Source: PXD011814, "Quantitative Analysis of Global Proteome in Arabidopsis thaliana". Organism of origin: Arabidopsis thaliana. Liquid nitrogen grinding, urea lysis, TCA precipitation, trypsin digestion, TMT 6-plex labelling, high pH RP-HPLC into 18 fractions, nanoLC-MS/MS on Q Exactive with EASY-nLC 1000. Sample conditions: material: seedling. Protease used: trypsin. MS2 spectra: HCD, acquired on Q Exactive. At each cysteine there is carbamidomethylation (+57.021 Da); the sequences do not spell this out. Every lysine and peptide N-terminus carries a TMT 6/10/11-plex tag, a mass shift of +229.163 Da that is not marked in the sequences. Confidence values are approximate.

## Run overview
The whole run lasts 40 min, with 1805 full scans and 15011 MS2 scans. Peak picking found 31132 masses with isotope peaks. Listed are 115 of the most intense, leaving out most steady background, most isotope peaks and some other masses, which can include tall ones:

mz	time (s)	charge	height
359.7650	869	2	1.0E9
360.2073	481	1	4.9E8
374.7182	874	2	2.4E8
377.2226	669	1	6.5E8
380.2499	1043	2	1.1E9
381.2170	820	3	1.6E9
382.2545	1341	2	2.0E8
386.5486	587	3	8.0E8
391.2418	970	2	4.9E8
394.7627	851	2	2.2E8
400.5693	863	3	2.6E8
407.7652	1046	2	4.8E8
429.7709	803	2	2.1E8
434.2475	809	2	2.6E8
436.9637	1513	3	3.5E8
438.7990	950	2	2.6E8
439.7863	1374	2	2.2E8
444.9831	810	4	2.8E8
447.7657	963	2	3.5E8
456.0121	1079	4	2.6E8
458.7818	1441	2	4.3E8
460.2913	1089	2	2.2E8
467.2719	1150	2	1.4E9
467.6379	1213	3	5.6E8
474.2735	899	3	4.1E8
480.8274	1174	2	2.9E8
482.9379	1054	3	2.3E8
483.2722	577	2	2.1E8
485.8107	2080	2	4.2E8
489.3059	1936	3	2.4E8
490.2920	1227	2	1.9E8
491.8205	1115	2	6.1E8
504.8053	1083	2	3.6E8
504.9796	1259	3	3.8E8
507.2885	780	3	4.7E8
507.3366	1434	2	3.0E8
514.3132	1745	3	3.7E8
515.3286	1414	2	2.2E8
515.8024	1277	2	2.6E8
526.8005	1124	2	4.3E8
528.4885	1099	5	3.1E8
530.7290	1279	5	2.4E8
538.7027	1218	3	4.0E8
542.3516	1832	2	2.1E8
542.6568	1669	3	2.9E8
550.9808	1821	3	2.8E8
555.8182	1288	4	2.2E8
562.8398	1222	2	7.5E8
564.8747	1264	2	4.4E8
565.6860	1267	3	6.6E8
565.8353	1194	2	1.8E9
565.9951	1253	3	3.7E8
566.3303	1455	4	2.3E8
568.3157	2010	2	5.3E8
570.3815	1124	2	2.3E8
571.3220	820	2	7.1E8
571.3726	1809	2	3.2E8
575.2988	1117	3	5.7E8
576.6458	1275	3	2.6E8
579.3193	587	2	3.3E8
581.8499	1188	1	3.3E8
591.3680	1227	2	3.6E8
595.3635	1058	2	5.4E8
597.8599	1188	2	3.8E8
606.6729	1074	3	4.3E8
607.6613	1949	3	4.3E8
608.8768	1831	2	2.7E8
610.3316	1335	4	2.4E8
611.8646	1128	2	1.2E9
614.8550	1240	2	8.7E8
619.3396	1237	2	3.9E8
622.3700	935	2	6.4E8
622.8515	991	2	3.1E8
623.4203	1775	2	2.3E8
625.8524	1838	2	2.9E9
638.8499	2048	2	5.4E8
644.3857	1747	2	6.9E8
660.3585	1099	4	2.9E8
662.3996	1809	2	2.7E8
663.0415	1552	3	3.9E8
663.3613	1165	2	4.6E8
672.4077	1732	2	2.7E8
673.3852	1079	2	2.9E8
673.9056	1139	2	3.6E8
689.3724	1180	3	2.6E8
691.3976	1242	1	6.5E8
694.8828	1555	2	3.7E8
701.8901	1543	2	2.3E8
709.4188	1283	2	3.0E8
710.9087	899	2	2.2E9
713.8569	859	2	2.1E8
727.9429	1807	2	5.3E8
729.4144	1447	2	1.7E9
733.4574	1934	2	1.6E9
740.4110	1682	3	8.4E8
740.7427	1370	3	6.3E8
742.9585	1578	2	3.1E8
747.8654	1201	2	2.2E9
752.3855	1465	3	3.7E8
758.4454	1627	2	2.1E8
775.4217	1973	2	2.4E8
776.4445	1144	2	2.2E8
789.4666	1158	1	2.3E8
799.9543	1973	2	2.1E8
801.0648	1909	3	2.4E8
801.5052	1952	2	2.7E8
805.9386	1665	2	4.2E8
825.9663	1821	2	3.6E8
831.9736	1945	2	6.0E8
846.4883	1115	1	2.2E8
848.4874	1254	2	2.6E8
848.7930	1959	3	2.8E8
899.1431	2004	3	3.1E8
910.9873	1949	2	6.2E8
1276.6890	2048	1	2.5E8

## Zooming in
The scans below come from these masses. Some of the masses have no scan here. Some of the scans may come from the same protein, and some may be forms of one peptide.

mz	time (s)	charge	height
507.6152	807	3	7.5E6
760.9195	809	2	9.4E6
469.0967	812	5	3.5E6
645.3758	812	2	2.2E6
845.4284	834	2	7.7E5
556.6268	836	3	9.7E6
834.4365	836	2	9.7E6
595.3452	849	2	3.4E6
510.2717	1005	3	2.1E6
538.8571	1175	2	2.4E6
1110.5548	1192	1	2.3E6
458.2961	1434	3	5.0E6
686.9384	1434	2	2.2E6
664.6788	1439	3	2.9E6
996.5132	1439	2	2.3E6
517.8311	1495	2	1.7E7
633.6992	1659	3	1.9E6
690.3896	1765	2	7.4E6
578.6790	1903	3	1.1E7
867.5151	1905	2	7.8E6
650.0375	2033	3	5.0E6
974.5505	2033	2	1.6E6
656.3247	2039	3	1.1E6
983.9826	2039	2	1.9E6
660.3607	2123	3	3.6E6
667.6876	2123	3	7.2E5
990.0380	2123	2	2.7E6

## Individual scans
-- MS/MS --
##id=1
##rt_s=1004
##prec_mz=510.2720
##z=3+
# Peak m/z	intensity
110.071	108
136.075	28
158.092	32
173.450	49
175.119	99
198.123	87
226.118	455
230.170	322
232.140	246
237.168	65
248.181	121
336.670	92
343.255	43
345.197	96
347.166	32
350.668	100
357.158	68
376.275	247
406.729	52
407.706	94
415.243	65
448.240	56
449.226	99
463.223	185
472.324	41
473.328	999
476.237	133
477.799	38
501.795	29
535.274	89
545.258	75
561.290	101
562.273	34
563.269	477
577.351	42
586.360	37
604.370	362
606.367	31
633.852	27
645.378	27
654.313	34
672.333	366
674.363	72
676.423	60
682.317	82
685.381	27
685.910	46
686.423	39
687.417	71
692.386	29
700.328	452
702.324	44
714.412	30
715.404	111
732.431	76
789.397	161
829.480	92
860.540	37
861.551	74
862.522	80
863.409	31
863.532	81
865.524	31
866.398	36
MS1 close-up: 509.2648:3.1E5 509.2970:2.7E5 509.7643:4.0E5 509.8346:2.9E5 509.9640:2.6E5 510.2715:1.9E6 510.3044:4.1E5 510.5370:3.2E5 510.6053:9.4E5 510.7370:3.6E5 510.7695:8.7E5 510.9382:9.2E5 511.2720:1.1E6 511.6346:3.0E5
First choice: DMSHPQMPK (confident, 99%)
Fragment annotation:
H immonium 110.071
internal-PQ-CO 198.123
internal-PQ 226.118
whole tag 230.170
y2++ 237.168
b1 345.197
b4++ 350.668
internal-PQM 357.158
y1 376.275
y5-NH3++ 406.729
y5++ 415.243
a2 448.240
b6++ 463.223
y2 473.328
b2 476.237
a3 535.274
b3-H2O 545.258
b3 563.269
y3-H2O 586.360
y3 604.370
a4 672.333
b4-H2O 682.317
b4 700.328
y4-H2O 714.412
y4-NH3 715.404
y4 732.431
y5 829.480

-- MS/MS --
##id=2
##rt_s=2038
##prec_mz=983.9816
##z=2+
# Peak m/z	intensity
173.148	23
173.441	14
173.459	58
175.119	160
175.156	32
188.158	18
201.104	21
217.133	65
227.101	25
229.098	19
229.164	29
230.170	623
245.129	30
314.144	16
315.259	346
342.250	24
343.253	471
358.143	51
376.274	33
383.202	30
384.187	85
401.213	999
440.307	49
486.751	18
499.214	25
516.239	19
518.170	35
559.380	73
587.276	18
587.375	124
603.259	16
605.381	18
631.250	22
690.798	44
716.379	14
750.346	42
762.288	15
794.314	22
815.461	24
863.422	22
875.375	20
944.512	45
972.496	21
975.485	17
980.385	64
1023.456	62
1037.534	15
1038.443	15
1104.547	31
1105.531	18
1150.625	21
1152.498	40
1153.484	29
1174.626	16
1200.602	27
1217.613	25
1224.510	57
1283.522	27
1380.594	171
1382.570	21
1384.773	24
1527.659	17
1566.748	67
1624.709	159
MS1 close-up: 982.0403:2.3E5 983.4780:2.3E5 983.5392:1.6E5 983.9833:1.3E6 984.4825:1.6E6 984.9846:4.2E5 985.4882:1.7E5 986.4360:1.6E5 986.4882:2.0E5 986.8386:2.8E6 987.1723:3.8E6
First choice: LPFPMECLYADPER (confident, 99%)
Fragment annotation:
y1 175.119
internal-PM-CO 201.104
internal-PF-CO 217.133
internal-PE 227.101
internal-PM 229.098
whole tag 230.170
internal-PF 245.129
a1 315.259
b1 343.253
internal-PME 358.143
y3-H2O 383.202
y3-NH3 384.187
y3 401.213
b2 440.307
y4-NH3 499.214
y4 516.239
internal-PMEC 518.170
a3 559.380
y5 587.276
b3 587.375
y11++ 690.798
y6 750.346
internal-PFPMEC 762.288
internal-PMECLY 794.314
b5 815.461
y7 863.422
b6 944.512
y8 1023.456
b7 1104.547
y9 1152.498
b8 1217.613
y10 1283.522
y11 1380.594
y12 1527.659
b11 1566.748
y13 1624.709

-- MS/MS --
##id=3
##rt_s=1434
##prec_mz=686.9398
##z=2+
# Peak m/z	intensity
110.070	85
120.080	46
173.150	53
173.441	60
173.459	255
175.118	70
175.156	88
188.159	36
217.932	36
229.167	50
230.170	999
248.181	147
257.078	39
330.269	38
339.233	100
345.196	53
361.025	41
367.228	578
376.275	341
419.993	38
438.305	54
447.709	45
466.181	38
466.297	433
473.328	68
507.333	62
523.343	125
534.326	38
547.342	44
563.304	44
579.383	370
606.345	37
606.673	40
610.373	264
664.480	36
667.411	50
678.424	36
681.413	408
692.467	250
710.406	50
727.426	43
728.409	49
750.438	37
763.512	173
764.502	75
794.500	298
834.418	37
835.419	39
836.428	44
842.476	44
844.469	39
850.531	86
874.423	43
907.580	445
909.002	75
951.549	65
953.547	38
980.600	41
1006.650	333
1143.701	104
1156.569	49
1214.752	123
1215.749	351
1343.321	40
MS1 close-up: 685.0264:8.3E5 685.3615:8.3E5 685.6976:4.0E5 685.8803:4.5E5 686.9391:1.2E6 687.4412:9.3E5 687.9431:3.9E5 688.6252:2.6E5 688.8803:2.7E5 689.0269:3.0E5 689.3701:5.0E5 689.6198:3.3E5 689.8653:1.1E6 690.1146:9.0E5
First choice: HVLLASFK (confident, 99%)
Fragment annotation:
H immonium 110.070
F immonium 120.080
whole tag 230.170
a1 339.233
b1 367.228
y1 376.275
a2 438.305
b2 466.297
y2 523.343
b3 579.383
y3 610.373
p-NH3++ 678.424
y4 681.413
b4 692.467
b5 763.512
y5 794.500
b6 850.531
y6 907.580
y7 1006.650

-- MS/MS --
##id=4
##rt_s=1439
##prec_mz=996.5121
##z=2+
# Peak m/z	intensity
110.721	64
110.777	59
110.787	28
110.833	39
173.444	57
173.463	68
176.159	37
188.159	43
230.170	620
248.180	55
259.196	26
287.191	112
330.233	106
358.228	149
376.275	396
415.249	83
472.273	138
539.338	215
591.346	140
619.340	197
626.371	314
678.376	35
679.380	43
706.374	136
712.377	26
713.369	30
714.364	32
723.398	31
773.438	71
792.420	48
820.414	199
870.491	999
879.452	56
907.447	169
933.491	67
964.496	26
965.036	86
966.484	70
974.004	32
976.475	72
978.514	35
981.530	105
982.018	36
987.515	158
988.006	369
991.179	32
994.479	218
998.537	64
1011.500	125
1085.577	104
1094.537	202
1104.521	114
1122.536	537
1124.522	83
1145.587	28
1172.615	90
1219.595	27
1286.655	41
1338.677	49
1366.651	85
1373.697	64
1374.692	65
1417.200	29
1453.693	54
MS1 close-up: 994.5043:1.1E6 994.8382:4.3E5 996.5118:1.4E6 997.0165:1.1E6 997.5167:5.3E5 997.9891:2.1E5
First choice: GAGGFSNSSQPFSYK (confident, 99%)
Fragment annotation:
whole tag 230.170
a1 259.196
b1 287.191
a2 330.233
b2 358.228
y1 376.275
b3 415.249
b4 472.273
y2 539.338
a5 591.346
b5 619.340
y3 626.371
a6 678.376
b6 706.374
y4 773.438
a7 792.420
b7 820.414
y5 870.491
a8 879.452
b8 907.447
a9 966.484
b9-H2O 976.475
y6-NH3 981.530
p-H2O++ 987.515
p-NH3++ 988.006
b9 994.479
y7 1085.577
a10 1094.537
b10-H2O 1104.521
b10 1122.536
y8 1172.615
b11 1219.595
y9 1286.655
b12 1366.651
y10 1373.697
y10 13C 1374.692
b13 1453.693

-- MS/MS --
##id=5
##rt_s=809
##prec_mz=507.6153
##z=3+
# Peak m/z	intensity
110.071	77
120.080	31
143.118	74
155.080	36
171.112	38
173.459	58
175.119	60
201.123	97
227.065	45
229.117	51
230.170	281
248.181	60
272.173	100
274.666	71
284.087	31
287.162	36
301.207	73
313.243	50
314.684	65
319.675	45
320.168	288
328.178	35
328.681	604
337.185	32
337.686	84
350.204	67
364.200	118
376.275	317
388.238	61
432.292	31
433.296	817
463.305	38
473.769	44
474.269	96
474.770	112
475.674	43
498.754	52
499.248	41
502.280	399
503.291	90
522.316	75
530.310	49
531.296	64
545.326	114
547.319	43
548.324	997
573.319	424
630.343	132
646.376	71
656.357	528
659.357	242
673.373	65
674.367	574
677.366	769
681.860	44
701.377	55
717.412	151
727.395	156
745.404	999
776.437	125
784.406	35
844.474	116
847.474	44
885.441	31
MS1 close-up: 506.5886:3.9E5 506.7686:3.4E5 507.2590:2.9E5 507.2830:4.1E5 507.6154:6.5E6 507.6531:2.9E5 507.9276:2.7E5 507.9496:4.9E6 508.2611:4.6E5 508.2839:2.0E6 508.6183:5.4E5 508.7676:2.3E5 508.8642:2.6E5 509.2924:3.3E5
First choice: ASNATAVEN[+0.9840]GK (confident, 99%)
Fragment annotation:
internal-AV-CO 143.118
internal-AV 171.112
internal-VE-CO 201.123
internal-VE 229.117
whole tag 230.170
y3++ 274.666
b1 301.207
y1 376.275
b2 388.238
y2 433.296
b3 502.280
y3-H2O 530.310
y3-NH3 531.296
a4 545.326
y3 548.324
b4 573.319
a5 646.376
b5-H2O 656.357
y4-H2O 659.357
b5 674.367
y4 677.366
a6 717.412
b6-H2O 727.395
b6 745.404
y5 776.437
b7 844.474
y6 847.474

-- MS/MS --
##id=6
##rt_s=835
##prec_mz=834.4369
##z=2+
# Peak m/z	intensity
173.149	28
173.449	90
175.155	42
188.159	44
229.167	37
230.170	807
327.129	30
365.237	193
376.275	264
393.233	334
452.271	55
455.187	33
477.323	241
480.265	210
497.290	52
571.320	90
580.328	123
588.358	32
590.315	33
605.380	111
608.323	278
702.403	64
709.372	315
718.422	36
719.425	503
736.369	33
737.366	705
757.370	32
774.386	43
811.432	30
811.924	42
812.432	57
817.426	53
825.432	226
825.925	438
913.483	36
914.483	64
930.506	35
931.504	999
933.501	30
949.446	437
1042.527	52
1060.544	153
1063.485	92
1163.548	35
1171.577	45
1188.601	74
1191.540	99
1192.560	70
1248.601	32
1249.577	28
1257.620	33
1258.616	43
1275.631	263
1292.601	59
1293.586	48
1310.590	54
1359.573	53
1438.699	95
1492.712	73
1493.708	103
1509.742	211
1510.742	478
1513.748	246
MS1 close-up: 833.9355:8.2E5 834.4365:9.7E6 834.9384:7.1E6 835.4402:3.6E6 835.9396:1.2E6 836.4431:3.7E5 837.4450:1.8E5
First choice: YSQEPDNQTK (confident, 99%)
Fragment annotation:
whole tag 230.170
internal-PDN 327.129
a1 365.237
y1 376.275
b1 393.233
a2 452.271
internal-PDNQ 455.187
y2 477.323
b2 480.265
a3 580.328
y3-NH3 588.358
b3-H2O 590.315
y3 605.380
b3 608.323
y4-NH3 702.403
a4 709.372
y4 719.425
b4 737.366
y5-NH3 817.426
p-H2O++ 825.432
p-NH3++ 825.925
y6-NH3 914.483
y6 931.504
b6 949.446
y7-H2O 1042.527
y7 1060.544
b7 1063.485
a8 1163.548
y8-NH3 1171.577
y8 1188.601
b8 1191.540
y9-H2O 1257.620
y9-NH3 1258.616
y9 1275.631
b9 1292.601

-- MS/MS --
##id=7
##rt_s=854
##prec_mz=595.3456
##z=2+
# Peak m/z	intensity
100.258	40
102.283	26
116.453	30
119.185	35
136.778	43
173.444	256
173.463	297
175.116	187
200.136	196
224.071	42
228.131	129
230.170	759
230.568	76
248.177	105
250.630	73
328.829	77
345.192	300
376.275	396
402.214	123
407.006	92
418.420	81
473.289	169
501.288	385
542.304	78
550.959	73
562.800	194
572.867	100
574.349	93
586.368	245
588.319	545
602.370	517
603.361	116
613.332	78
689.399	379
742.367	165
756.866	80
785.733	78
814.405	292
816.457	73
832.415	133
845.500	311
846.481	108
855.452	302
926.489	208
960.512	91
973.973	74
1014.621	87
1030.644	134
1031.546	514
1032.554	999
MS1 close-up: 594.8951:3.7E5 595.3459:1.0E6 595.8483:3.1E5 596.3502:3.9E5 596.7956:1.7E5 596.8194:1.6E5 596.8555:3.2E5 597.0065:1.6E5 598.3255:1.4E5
First choice: DGVSPEK (fairly confident, 95%)
Fragment annotation:
whole tag 230.170
b1 345.192
y1 376.275
b2 402.214
a3 473.289
b3 501.288
b4 588.319
y3 602.370
y4 689.399
b6 814.405
y6 845.500

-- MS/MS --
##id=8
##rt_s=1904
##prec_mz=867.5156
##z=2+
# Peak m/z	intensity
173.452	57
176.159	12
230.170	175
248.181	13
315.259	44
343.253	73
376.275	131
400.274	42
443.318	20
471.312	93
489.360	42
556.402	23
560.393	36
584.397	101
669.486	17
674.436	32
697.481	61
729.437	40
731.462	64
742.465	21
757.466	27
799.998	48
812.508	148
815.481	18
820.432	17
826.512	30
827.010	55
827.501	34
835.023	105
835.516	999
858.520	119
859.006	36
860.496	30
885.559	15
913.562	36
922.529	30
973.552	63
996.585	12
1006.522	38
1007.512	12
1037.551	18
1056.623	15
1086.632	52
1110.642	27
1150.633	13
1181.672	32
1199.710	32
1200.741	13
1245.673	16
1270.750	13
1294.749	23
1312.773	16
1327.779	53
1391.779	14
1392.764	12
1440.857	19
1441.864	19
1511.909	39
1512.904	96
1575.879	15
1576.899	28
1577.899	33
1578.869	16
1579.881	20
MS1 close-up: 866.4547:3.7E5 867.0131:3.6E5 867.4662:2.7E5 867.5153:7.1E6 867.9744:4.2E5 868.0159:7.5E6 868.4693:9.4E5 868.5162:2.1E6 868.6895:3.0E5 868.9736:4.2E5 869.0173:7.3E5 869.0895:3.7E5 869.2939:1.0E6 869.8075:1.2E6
First choice: LGALLDTM[+15.9949]NALK (confident, 99%)
Fragment annotation:
whole tag 230.170
a1 315.259
b1 343.253
y1 376.275
b2 400.274
a3 443.318
b3 471.312
y2 489.360
a4 556.402
y3 560.393
b4 584.397
a5 669.486
y4 674.436
b5 697.481
b6 812.508
p-CH4SO++ 835.516
p-H2O++ 858.520
p-NH3++ 859.006
a7 885.559
b7 913.562
y6 922.529
y7-CH4SO 973.552
y7 1037.551
y8-CH4SO 1086.632
b9-CH4SO 1110.642
y8 1150.633
b10-CH4SO 1181.672
b10 1245.673
y10-CH4SO 1270.750
b11-CH4SO 1294.749
y11-CH4SO 1327.779
y11 1391.779

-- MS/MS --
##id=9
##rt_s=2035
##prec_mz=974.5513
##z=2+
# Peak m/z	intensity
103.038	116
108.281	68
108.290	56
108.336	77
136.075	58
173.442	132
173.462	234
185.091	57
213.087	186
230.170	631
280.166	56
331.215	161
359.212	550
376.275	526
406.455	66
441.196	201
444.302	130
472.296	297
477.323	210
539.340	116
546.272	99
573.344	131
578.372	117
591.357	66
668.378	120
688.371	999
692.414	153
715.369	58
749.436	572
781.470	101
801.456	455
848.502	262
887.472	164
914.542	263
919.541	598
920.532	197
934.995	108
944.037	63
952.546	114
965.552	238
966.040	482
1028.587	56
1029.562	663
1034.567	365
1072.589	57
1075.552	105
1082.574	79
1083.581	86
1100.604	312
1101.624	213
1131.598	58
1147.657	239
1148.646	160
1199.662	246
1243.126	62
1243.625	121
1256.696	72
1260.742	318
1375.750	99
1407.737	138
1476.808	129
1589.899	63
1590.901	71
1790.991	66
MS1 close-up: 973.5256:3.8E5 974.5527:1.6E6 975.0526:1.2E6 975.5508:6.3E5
First choice: EITDLLDAVGNTTK (confident, 99%)
Fragment annotation:
whole tag 230.170
a1 331.215
b1 359.212
y1 376.275
a2 444.302
b2 472.296
y2 477.323
b3 573.344
y3 578.372
b4 688.371
y4 692.414
y5 749.436
b5 801.456
y6 848.502
b6 914.542
y7 919.541
p-H2O++ 965.552
p-NH3++ 966.040
b7 1029.562
y8 1034.567
b8 1100.604
y9 1147.657
b9 1199.662
b10 1256.696
y10 1260.742
y11 1375.750
y12 1476.808
y13 1589.899
y13 13C 1590.901

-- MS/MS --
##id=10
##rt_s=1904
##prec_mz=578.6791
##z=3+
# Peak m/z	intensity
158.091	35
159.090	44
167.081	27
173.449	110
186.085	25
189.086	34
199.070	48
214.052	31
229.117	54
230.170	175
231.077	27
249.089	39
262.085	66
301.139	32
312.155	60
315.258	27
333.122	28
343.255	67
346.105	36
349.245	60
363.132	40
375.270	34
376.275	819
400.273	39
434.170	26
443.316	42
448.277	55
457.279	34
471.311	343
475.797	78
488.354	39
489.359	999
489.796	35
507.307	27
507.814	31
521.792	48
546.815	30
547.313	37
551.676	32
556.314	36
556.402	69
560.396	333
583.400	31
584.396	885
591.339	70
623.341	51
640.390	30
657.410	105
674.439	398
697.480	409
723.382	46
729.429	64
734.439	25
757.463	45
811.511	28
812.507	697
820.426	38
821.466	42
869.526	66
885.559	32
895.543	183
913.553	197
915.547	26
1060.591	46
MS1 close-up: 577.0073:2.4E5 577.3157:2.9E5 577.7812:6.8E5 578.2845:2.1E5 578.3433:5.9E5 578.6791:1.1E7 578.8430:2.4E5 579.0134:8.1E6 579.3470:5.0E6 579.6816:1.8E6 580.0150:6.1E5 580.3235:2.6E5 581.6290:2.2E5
Same neutral mass as scan 8, at another charge and at about the same time. Recurring here: that scan's b4, b5, b6, b7, y1, y2, y3 and y4.
First choice: LGALLDTM[+15.9949]NALK (confident, 99%)
Fragment annotation:
internal-NA-CO 158.091
internal-NA 186.085
internal-LD 229.117
whole tag 230.170
internal-TM[+15.9949]-H2O 231.077
internal-TM[+15.9949] 249.089
internal-M[+15.9949]N 262.085
a1 315.258
internal-M[+15.9949]NA 333.122
b1 343.255
internal-TM[+15.9949]N 363.132
y1 376.275
b2 400.273
internal-TM[+15.9949]NA 434.170
a3 443.316
b3 471.311
y2 489.359
a4 556.402
y3 560.396
b4 584.396
y4-NH3 657.410
y4 674.439
b5 697.480
b6 812.507
y5 821.466
a7 885.559
b7-H2O 895.543
b7 913.553
b8 1060.591

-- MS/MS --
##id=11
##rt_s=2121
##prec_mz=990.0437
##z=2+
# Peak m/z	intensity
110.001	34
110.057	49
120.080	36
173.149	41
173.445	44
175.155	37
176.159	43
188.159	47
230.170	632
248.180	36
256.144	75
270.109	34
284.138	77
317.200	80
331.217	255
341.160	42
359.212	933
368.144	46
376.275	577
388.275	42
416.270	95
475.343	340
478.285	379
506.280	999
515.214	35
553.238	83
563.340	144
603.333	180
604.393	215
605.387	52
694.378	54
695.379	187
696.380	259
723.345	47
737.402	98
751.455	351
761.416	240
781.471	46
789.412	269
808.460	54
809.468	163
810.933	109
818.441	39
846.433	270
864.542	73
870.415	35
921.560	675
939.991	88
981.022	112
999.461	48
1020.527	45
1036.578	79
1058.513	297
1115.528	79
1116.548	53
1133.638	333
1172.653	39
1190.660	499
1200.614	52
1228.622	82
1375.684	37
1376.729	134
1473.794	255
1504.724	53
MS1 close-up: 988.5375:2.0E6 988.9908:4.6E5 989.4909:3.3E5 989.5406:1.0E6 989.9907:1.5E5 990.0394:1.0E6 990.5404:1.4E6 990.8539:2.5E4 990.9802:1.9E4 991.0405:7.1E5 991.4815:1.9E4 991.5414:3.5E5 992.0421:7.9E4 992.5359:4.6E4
First choice: EFPWGPDGLFEVK (fairly confident, 90%)
Fragment annotation:
F immonium 120.080
whole tag 230.170
internal-PW-CO 256.144
internal-GPD 270.109
internal-PW 284.138
a1 331.217
internal-PWG 341.160
b1 359.212
y1 376.275
y2 475.343
a2 478.285
b2 506.280
internal-PWGPD 553.238
b3 603.333
y11++ 737.402
y4 751.455
a4 761.416
b4 789.412
y12++ 810.933
a5 818.441
b5 846.433
y5 864.542
y6 921.560
p-H2O++ 981.022
y7 1036.578
b7 1058.513
b8 1115.528
y8 1133.638
y9-H2O 1172.653
y9 1190.660
b9 1228.622
b10 1375.684
y10 1376.729
y11 1473.794
b11 1504.724

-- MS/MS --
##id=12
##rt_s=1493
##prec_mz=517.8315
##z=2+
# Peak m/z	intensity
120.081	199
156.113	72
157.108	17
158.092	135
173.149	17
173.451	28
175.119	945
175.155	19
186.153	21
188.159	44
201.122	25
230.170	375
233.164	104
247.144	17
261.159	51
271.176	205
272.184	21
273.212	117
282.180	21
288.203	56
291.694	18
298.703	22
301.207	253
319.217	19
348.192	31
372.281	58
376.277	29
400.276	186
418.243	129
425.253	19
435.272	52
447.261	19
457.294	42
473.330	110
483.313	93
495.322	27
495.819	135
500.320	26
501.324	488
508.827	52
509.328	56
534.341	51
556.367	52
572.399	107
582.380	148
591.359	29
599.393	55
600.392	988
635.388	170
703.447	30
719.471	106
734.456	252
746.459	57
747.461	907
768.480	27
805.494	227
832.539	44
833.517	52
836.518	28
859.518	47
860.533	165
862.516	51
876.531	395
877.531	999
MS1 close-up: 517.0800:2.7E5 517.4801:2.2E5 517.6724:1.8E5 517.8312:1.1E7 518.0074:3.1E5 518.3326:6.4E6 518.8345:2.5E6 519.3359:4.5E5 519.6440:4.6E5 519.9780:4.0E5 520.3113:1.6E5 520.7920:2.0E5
First choice: AVTVFIR (confident, 99%)
Fragment annotation:
F immonium 120.081
y1-H2O 157.108
y1-NH3 158.092
y1 175.119
internal-VT 201.122
whole tag 230.170
internal-FI-CO 233.164
internal-VF 247.144
internal-FI 261.159
y2-NH3 271.176
a1 273.212
y2 288.203
b1 301.207
internal-TVF 348.192
a2 372.281
b2 400.276
y3-NH3 418.243
y3 435.272
internal-VTVF 447.261
a3 473.330
b3-H2O 483.313
b3 501.324
p-H2O++ 508.827
p-H2O++ 13C 509.328
y4 534.341
a4 572.399
b4-H2O 582.380
b4 600.392
y5 635.388
a5 719.471
y6 734.456
b5 747.461

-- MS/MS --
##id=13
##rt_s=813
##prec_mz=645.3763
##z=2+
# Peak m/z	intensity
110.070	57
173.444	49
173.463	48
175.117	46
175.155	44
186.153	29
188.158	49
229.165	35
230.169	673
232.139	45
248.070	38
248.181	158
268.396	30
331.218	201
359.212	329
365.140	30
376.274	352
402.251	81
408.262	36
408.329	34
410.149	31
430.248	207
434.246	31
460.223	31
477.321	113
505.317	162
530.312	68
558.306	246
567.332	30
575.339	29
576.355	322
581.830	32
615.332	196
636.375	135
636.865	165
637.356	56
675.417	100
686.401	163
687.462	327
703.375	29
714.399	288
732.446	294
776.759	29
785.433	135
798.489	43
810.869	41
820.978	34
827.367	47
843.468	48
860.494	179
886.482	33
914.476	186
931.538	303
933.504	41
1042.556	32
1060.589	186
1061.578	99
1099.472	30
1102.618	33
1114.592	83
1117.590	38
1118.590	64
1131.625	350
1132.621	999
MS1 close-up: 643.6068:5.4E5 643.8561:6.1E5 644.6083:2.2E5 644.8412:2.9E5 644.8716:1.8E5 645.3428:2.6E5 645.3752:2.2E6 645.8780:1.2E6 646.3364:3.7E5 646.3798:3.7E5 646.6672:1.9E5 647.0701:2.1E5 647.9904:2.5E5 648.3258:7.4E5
First choice: EAQGVAEK (confident, 99%)
Fragment annotation:
whole tag 230.169
a1 331.218
b1 359.212
y1 376.274
a2 402.251
b2 430.248
y2 505.317
a3 530.312
b3 558.306
y3 576.355
b4 615.332
p-H2O++ 636.375
p-NH3++ 636.865
y4 675.417
a5 686.401
b5 714.399
y5 732.446
b6 785.433
y6-NH3 843.468
y6 860.494
a7 886.482
b7 914.476
y7 931.538

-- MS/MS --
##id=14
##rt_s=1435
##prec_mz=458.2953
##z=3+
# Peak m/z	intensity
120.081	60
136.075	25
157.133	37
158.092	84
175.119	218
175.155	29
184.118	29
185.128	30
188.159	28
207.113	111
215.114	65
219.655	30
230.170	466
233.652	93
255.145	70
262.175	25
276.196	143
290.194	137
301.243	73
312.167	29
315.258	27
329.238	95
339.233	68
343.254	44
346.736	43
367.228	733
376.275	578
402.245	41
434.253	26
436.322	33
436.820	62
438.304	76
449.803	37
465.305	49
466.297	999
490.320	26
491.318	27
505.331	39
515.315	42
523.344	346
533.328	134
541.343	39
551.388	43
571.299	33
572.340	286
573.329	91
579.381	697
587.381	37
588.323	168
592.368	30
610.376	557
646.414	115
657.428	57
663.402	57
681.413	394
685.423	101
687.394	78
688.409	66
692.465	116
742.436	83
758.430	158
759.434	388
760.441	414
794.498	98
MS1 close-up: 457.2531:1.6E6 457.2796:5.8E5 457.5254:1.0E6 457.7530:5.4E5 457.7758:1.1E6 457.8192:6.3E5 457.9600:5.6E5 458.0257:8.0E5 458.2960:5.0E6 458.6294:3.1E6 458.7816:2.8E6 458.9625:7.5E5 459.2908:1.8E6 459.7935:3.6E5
Same neutral mass as scan 3, in a different charge state and at about the same time. Shared peaks include scan 3's b2, b3, b4, y1, y2, y3, y4 and y5.
First choice: HVLLASFK (confident, 99%)
Fragment annotation:
F immonium 120.081
internal-LA-CO 157.133
b1++ 184.118
internal-LA 185.128
whole tag 230.170
b2++ 233.652
y2++ 262.175
b3++ 290.194
a1 339.233
b4++ 346.736
b1 367.228
y1 376.275
a2 438.304
b2 466.297
y2-H2O 505.331
y2 523.344
a3 551.388
b3 579.381
y3-H2O 592.368
y3 610.376
y4-H2O 663.402
y4 681.413
b4 692.465
y5 794.498

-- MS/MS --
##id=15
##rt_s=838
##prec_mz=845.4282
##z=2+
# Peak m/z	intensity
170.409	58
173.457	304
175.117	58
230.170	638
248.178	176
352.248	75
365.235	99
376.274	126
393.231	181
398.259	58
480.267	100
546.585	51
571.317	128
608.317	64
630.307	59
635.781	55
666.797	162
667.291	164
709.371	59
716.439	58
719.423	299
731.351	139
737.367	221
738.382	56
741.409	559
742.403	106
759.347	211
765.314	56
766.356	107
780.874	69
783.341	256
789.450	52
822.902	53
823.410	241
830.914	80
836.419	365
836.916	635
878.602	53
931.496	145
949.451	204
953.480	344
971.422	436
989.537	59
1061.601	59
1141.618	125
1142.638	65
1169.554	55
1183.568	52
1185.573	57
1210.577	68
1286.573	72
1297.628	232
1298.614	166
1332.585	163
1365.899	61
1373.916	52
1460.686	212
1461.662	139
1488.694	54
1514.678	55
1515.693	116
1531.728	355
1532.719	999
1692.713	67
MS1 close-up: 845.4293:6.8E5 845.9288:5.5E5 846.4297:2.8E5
Against scan 6, the neutral mass is about 21.98 Da heavier. Shared peaks include that scan's b1, b2, b3, b4, y1 and y4. Shifted by that mass: that scan's b6 to 971.422, y6 to 953.480, y8 to 1210.577, y9 to 1297.628.
First choice: YSQEPDNQTK + a sodium ion in place of a proton (+21.982 Da) (site open) (fairly confident, 90%)
Fragment annotation:
whole tag 230.170
a1 365.235
y1 376.274
b1 393.231
b2 480.267
b3 608.317
a4 709.371
y4 719.423
b4 737.367
p-H2O++ 836.419
p-NH3++ 836.916
y6 953.480
b6 971.422
y8 1210.577
y9 1297.628

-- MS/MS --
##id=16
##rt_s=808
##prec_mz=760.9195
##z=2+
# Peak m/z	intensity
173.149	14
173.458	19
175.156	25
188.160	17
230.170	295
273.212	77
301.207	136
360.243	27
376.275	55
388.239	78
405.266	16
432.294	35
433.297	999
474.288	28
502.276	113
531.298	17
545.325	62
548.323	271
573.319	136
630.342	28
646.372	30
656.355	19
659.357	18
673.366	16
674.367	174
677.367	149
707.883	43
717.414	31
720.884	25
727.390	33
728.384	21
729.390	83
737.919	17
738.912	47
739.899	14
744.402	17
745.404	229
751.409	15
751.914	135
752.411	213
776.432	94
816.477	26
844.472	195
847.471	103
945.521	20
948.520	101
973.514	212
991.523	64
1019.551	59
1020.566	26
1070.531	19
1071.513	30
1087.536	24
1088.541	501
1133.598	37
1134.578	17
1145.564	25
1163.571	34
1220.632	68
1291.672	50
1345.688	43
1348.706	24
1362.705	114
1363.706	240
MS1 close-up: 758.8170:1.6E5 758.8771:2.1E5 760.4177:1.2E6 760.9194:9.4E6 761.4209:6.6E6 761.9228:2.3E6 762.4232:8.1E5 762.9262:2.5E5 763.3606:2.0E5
The same neutral mass as scan 5, in a different charge state and at about the same time. Recurring here: that scan's b6, b7, y1, y2, y3, y4, y5 and y6.
First choice: ASNATAVEN[+0.9840]GK (confident, 99%)
Fragment annotation:
whole tag 230.170
a1 273.212
b1 301.207
a2 360.243
y1 376.275
b2 388.239
y2 433.297
a3 474.288
y3-NH3 531.298
a4 545.325
y3 548.323
b4 573.319
a5 646.372
b5-H2O 656.355
y4-H2O 659.357
b5 674.367
y4 677.367
a6 717.414
b6-H2O 727.390
b6-NH3 728.384
b6 745.404
p-H2O++ 751.914
p-NH3++ 752.411
y5 776.432
a7 816.477
b7 844.472
y6 847.471
a8 945.521
y7 948.520
b8 973.514
y8 1019.551
b9-H2O 1070.531
b9-NH3 1071.513
b9 1088.541
y9 1133.598
b10 1145.564
y10 1220.632

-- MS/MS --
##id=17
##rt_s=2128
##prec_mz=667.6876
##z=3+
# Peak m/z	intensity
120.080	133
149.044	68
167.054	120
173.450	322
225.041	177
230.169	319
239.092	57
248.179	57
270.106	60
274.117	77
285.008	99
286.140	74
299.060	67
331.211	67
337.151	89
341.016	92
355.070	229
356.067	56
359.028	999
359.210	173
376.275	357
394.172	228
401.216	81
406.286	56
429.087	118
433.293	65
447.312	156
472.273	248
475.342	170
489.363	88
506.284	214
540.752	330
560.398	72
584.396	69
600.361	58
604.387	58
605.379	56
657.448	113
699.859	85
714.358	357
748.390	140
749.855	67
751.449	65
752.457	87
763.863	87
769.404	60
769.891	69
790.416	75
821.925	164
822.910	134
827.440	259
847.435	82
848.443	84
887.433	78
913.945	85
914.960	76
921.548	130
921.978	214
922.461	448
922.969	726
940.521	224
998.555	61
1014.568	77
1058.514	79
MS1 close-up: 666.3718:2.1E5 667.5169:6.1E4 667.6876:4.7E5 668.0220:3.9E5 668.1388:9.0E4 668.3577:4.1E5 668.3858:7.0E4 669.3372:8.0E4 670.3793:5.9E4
Compared with scan 11, the neutral mass is about 21.97 Da heavier. The peaks in common include scan 11's b1, b2, y1, y2, y4 and y6. Moved by the same mass, divided by the ion's charge: scan 11's y11++ to 748.390, y12++ to 821.925.
First choice: EFPWGPDGLFEVK + a sodium ion in place of a proton (+21.982 Da) (site open) (fairly confident, 90%)
Fragment annotation:
F immonium 120.080
whole tag 230.169
a1 331.211
b1 359.210
y1 376.275
y2 475.342
b2 506.284
y3 604.387
y10++ 699.859
y11++ 748.390
y4 751.449
y12++ 821.925
y6 921.548

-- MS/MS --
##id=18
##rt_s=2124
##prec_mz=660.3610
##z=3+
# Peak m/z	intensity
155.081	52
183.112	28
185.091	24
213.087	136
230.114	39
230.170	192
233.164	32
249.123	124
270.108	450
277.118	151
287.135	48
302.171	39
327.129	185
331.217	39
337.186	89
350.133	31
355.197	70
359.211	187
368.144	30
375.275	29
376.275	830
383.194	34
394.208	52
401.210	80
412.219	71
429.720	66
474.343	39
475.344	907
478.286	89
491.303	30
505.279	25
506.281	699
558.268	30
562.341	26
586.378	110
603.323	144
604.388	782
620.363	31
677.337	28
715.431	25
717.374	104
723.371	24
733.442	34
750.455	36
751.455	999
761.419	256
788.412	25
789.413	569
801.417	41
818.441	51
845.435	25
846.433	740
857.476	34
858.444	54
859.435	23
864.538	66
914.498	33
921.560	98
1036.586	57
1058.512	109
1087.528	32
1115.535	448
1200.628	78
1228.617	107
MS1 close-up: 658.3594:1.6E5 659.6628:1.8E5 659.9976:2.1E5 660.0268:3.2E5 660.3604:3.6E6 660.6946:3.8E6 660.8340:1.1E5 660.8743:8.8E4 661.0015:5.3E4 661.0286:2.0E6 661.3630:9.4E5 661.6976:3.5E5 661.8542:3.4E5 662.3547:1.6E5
Same neutral mass as scan 11, in a different charge state and at about the same time. Shared peaks include that scan's b8, b9, y1, y2, y4, y5, y6 and y7.
First choice: EFPWGPDGLFEVK (confident, 99%)
Fragment annotation:
internal-GP 155.081
internal-PD-CO 185.091
internal-PD 213.087
whole tag 230.170
internal-FE-CO 249.123
internal-GPD 270.108
internal-FE 277.118
internal-GPDG 327.129
a1 331.217
b1 359.211
y1 376.275
internal-PDGL 383.194
y2 475.344
a2 478.286
b2 506.281
y3-H2O 586.378
y3 604.388
y4-H2O 733.442
y4 751.455
a4 761.419
b4 789.413
a5 818.441
b5 846.433
y5 864.538
y6 921.560
y7 1036.586
b7 1058.512
b8 1115.535
a9 1200.628
b9 1228.617

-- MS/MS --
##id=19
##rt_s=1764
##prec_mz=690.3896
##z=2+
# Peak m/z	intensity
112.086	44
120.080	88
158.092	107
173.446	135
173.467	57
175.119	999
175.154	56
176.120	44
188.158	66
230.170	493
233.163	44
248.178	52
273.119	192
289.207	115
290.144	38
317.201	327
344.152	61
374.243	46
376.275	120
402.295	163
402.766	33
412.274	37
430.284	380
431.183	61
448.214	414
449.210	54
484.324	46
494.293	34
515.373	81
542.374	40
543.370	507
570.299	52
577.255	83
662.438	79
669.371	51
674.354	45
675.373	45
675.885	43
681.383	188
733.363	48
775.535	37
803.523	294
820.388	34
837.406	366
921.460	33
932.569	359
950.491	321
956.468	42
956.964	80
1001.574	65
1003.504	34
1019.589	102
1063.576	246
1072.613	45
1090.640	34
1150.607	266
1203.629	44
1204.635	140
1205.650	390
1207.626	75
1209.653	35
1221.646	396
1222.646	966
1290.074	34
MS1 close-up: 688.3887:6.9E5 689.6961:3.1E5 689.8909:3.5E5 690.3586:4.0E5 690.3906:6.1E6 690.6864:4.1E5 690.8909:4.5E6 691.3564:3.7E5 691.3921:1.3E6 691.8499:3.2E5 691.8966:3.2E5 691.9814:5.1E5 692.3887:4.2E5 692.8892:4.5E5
First choice: SLLFIESADR (confident, 99%)
Fragment annotation:
R-NH3 immonium 112.086
F immonium 120.080
y1-NH3 158.092
y1 175.119
y1 13C 176.120
whole tag 230.170
y2-NH3 273.119
a1 289.207
y2 290.144
b1 317.201
y3-NH3 344.152
internal-LLF 374.243
a2 402.295
b2-H2O 412.274
b2 430.284
y4-NH3 431.183
y4 448.214
a3 515.373
b3 543.370
y5 577.255
p-H2O++ 681.383
b5 803.523
y7-NH3 820.388
y7 837.406
b6 932.569
y8 950.491
b7-H2O 1001.574
b7 1019.589
y9 1063.576
b8-H2O 1072.613
b8 1090.640
b9 1205.650

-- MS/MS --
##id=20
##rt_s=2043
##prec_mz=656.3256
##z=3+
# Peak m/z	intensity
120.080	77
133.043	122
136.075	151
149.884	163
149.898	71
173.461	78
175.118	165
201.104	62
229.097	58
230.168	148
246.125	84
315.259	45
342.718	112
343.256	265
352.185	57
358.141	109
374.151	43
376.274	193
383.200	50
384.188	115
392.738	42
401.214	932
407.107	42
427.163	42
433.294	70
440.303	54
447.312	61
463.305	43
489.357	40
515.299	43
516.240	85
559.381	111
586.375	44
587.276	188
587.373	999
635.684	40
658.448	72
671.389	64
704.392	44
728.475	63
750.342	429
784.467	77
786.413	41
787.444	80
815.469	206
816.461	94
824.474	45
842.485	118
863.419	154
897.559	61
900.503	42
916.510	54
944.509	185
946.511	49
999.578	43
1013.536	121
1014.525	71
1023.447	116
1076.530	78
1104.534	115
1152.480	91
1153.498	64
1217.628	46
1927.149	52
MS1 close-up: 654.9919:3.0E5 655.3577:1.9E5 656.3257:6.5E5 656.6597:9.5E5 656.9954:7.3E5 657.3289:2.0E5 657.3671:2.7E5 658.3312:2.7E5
The same neutral mass as scan 2, in a different charge state and at about the same time. The peaks in common include that scan's y1, y3, y4, y5, y6, y7, y8 and y9.
First choice: LPFPMECLYADPER (confident, 99%)
Fragment annotation:
F immonium 120.080
C(cam) immonium 133.043
Y immonium 136.075
y1 175.118
whole tag 230.168
a1 315.259
b1 343.256
internal-PME 358.141
y3-H2O 383.200
y3-NH3 384.188
y3 401.214
b2 440.303
y4 516.240
a3 559.381
y5 587.276
b3 587.373
y6 750.342
b5 815.469
y7 863.419
a6 916.510
b6 944.509
y8 1023.447
b7 1104.534
y9 1152.480
b8 1217.628

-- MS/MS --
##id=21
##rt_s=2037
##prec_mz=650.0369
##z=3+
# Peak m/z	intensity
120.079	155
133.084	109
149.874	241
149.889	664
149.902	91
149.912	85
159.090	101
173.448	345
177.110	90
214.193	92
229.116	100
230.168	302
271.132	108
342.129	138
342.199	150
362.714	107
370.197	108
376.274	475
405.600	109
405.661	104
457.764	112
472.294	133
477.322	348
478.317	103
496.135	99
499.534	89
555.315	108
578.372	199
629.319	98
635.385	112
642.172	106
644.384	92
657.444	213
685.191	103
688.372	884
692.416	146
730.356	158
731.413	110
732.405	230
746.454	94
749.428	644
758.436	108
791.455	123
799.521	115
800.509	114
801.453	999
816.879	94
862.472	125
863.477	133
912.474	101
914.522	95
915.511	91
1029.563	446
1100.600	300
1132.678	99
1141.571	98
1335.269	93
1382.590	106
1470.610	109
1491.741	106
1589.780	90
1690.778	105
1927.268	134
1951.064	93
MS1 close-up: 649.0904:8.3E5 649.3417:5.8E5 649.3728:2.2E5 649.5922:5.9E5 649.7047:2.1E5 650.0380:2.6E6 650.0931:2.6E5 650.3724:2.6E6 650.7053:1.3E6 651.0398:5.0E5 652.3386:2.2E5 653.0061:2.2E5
Same neutral mass as scan 9, at another charge and at about the same time. The peaks in common include that scan's b6, b7, b8, y1, y2, y3, y4 and y5.
First choice: EITDLLDAVGNTTK (confident, 99%)
Fragment annotation:
internal-DL 229.116
whole tag 230.168
internal-DLL 342.199
y1 376.274
b2 472.294
y2 477.322
y3 578.372
b4 688.372
y4 692.416
y5-H2O 731.413
y5-NH3 732.405
y5 749.428
b5 801.453
b6 914.522
b7 1029.563
b8 1100.600

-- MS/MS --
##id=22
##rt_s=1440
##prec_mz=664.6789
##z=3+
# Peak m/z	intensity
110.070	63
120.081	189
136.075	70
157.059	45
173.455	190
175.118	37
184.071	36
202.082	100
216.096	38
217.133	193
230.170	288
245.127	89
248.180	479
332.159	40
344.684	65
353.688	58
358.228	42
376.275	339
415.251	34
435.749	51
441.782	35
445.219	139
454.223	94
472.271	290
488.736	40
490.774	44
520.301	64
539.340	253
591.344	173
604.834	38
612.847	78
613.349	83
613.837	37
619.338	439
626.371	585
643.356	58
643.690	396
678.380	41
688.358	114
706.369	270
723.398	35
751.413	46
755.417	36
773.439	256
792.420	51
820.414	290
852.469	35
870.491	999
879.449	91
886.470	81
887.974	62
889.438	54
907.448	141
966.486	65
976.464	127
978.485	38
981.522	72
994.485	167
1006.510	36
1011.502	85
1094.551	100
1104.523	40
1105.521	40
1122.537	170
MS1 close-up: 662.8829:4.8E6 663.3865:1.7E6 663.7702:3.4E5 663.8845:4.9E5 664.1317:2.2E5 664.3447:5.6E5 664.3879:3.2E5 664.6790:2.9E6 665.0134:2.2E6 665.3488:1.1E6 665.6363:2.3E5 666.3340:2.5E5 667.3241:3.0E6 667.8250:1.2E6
Same neutral mass as scan 4, at another charge and at about the same time. Recurring here: scan 4's b8, b9, b10, y1, y2, y3, y4 and y5.
First choice: GAGGFSNSSQPFSYK (confident, 99%)
Fragment annotation:
F immonium 120.081
Y immonium 136.075
internal-SN-H2O 184.071
internal-SN 202.082
internal-SQ 216.096
internal-PF-CO 217.133
whole tag 230.170
internal-PF 245.127
internal-PFS 332.159
b2 358.228
y1 376.275
b3 415.251
y5++ 435.749
b4 472.271
y6-H2O++ 490.774
y2 539.340
a5 591.344
b5 619.338
y3 626.371
a6 678.380
b6-H2O 688.358
b6 706.369
y4 773.439
a7 792.420
b7 820.414
y5 870.491
a8 879.449
b8-H2O 889.438
b8 907.448
a9 966.486
b9-H2O 976.464
y6-NH3 981.522
b9 994.485
b10-H2O 1104.523
b10-H2O 13C 1105.521
b10 1122.537

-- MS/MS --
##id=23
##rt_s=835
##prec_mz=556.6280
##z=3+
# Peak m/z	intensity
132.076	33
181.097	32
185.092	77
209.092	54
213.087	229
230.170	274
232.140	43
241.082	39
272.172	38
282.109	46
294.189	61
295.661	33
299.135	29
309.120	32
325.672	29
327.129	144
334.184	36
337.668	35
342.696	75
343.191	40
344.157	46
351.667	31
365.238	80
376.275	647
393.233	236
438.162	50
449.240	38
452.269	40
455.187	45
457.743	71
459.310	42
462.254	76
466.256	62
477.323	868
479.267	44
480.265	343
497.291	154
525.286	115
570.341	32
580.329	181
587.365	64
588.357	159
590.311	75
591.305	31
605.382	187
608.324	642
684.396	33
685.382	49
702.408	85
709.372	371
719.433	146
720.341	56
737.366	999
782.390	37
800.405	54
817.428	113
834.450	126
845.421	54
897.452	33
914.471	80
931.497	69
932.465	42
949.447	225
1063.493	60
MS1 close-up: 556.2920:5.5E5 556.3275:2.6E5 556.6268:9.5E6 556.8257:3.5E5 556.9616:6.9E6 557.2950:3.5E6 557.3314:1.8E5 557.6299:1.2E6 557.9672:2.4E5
Same neutral mass as scan 6, in a different charge state and at about the same time. The peaks in common include that scan's b3, b4, b6, b7, y1, y2, y3 and y6.
First choice: YSQEPDNQTK (confident, 99%)
Fragment annotation:
internal-PD-CO 185.092
internal-PD 213.087
whole tag 230.170
y3-H2O++ 294.189
internal-PDN 327.129
internal-NQT 344.157
a1 365.238
y1 376.275
b1 393.233
a2 452.269
internal-PDNQ 455.187
y6-NH3++ 457.743
y2-H2O 459.310
b2-H2O 462.254
y6++ 466.256
y2 477.323
b2 480.265
a3 580.329
y3-H2O 587.365
y3-NH3 588.357
b3-H2O 590.311
y3 605.382
b3 608.324
a4 709.372
b4-NH3 720.341
b4 737.366
y5-NH3 817.428
y5 834.450
y6-NH3 914.471
y6 931.497
b6 949.447
b7 1063.493

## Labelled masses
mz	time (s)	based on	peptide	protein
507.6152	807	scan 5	ASNATAVEN[+0.9840]GK	ACR11
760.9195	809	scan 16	ASNATAVEN[+0.9840]GK	ACR11
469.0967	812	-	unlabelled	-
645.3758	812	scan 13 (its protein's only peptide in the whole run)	EAQGVAEK	VTE6 (rests on one peptide)
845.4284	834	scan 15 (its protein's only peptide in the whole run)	YSQEPDNQTK + a sodium ion in place of a proton (+21.982 Da) (site open)	RPL17B (rests on one peptide)
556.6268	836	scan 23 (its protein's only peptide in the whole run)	YSQEPDNQTK	RPL17B (rests on one peptide)
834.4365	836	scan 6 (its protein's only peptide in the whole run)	YSQEPDNQTK	RPL17B (rests on one peptide)
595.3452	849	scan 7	DGVSPEK	HS1 (or a close relative)
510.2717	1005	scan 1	DMSHPQMPK	CCT5
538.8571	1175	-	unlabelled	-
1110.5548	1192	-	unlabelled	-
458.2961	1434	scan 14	HVLLASFK	HS1
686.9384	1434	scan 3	HVLLASFK	HS1
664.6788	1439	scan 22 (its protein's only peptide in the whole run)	GAGGFSNSSQPFSYK	ECH2 (rests on one peptide)
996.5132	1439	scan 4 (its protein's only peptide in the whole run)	GAGGFSNSSQPFSYK	ECH2 (rests on one peptide)
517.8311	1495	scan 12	AVTVFIR	CCT5
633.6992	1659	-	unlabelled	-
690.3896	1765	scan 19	SLLFIESADR	ACR11
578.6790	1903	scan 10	LGALLDTM[+15.9949]NALK	ACR11
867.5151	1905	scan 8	LGALLDTM[+15.9949]NALK	ACR11
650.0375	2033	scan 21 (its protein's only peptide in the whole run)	EITDLLDAVGNTTK	AVPL1 (rests on one peptide)
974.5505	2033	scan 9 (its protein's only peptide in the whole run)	EITDLLDAVGNTTK	AVPL1 (rests on one peptide)
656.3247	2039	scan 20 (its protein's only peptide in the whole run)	LPFPMECLYADPER	Thioredoxin superfamily protein (Q8L5Y8) (rests on one peptide)
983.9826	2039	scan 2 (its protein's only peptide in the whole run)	LPFPMECLYADPER	Thioredoxin superfamily protein (Q8L5Y8) (rests on one peptide)
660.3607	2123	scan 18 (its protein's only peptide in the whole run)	EFPWGPDGLFEVK	COX6A (rests on one peptide)
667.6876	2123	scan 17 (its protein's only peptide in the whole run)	EFPWGPDGLFEVK, carrying a sodium ion in place of a proton (+21.982 Da) at an undetermined site	COX6A (rests on one peptide)
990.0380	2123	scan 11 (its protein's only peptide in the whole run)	EFPWGPDGLFEVK	COX6A (rests on one peptide)

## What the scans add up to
- Scans 1 and 12: 2 peptides of T-complex protein 1 subunit epsilon (CCT5, O04450). These scans cover residues 229-237 and 378-384 of its 535 residues.
- Scans 3, 7 and 14: 2 peptides of Stress-response A/B barrel domain-containing protein HS1 (HS1, Q9LUV2). These scans cover residues 10-24 of its 109 residues. 1 of the peptides could also come from a close relative.
- Scans 5, 8, 10, 16 and 19: 3 peptides of ACT domain-containing protein ACR11 (ACR11, Q9FZ47). These scans cover residues 60-70, 107-118 and 212-221 of its 290 residues.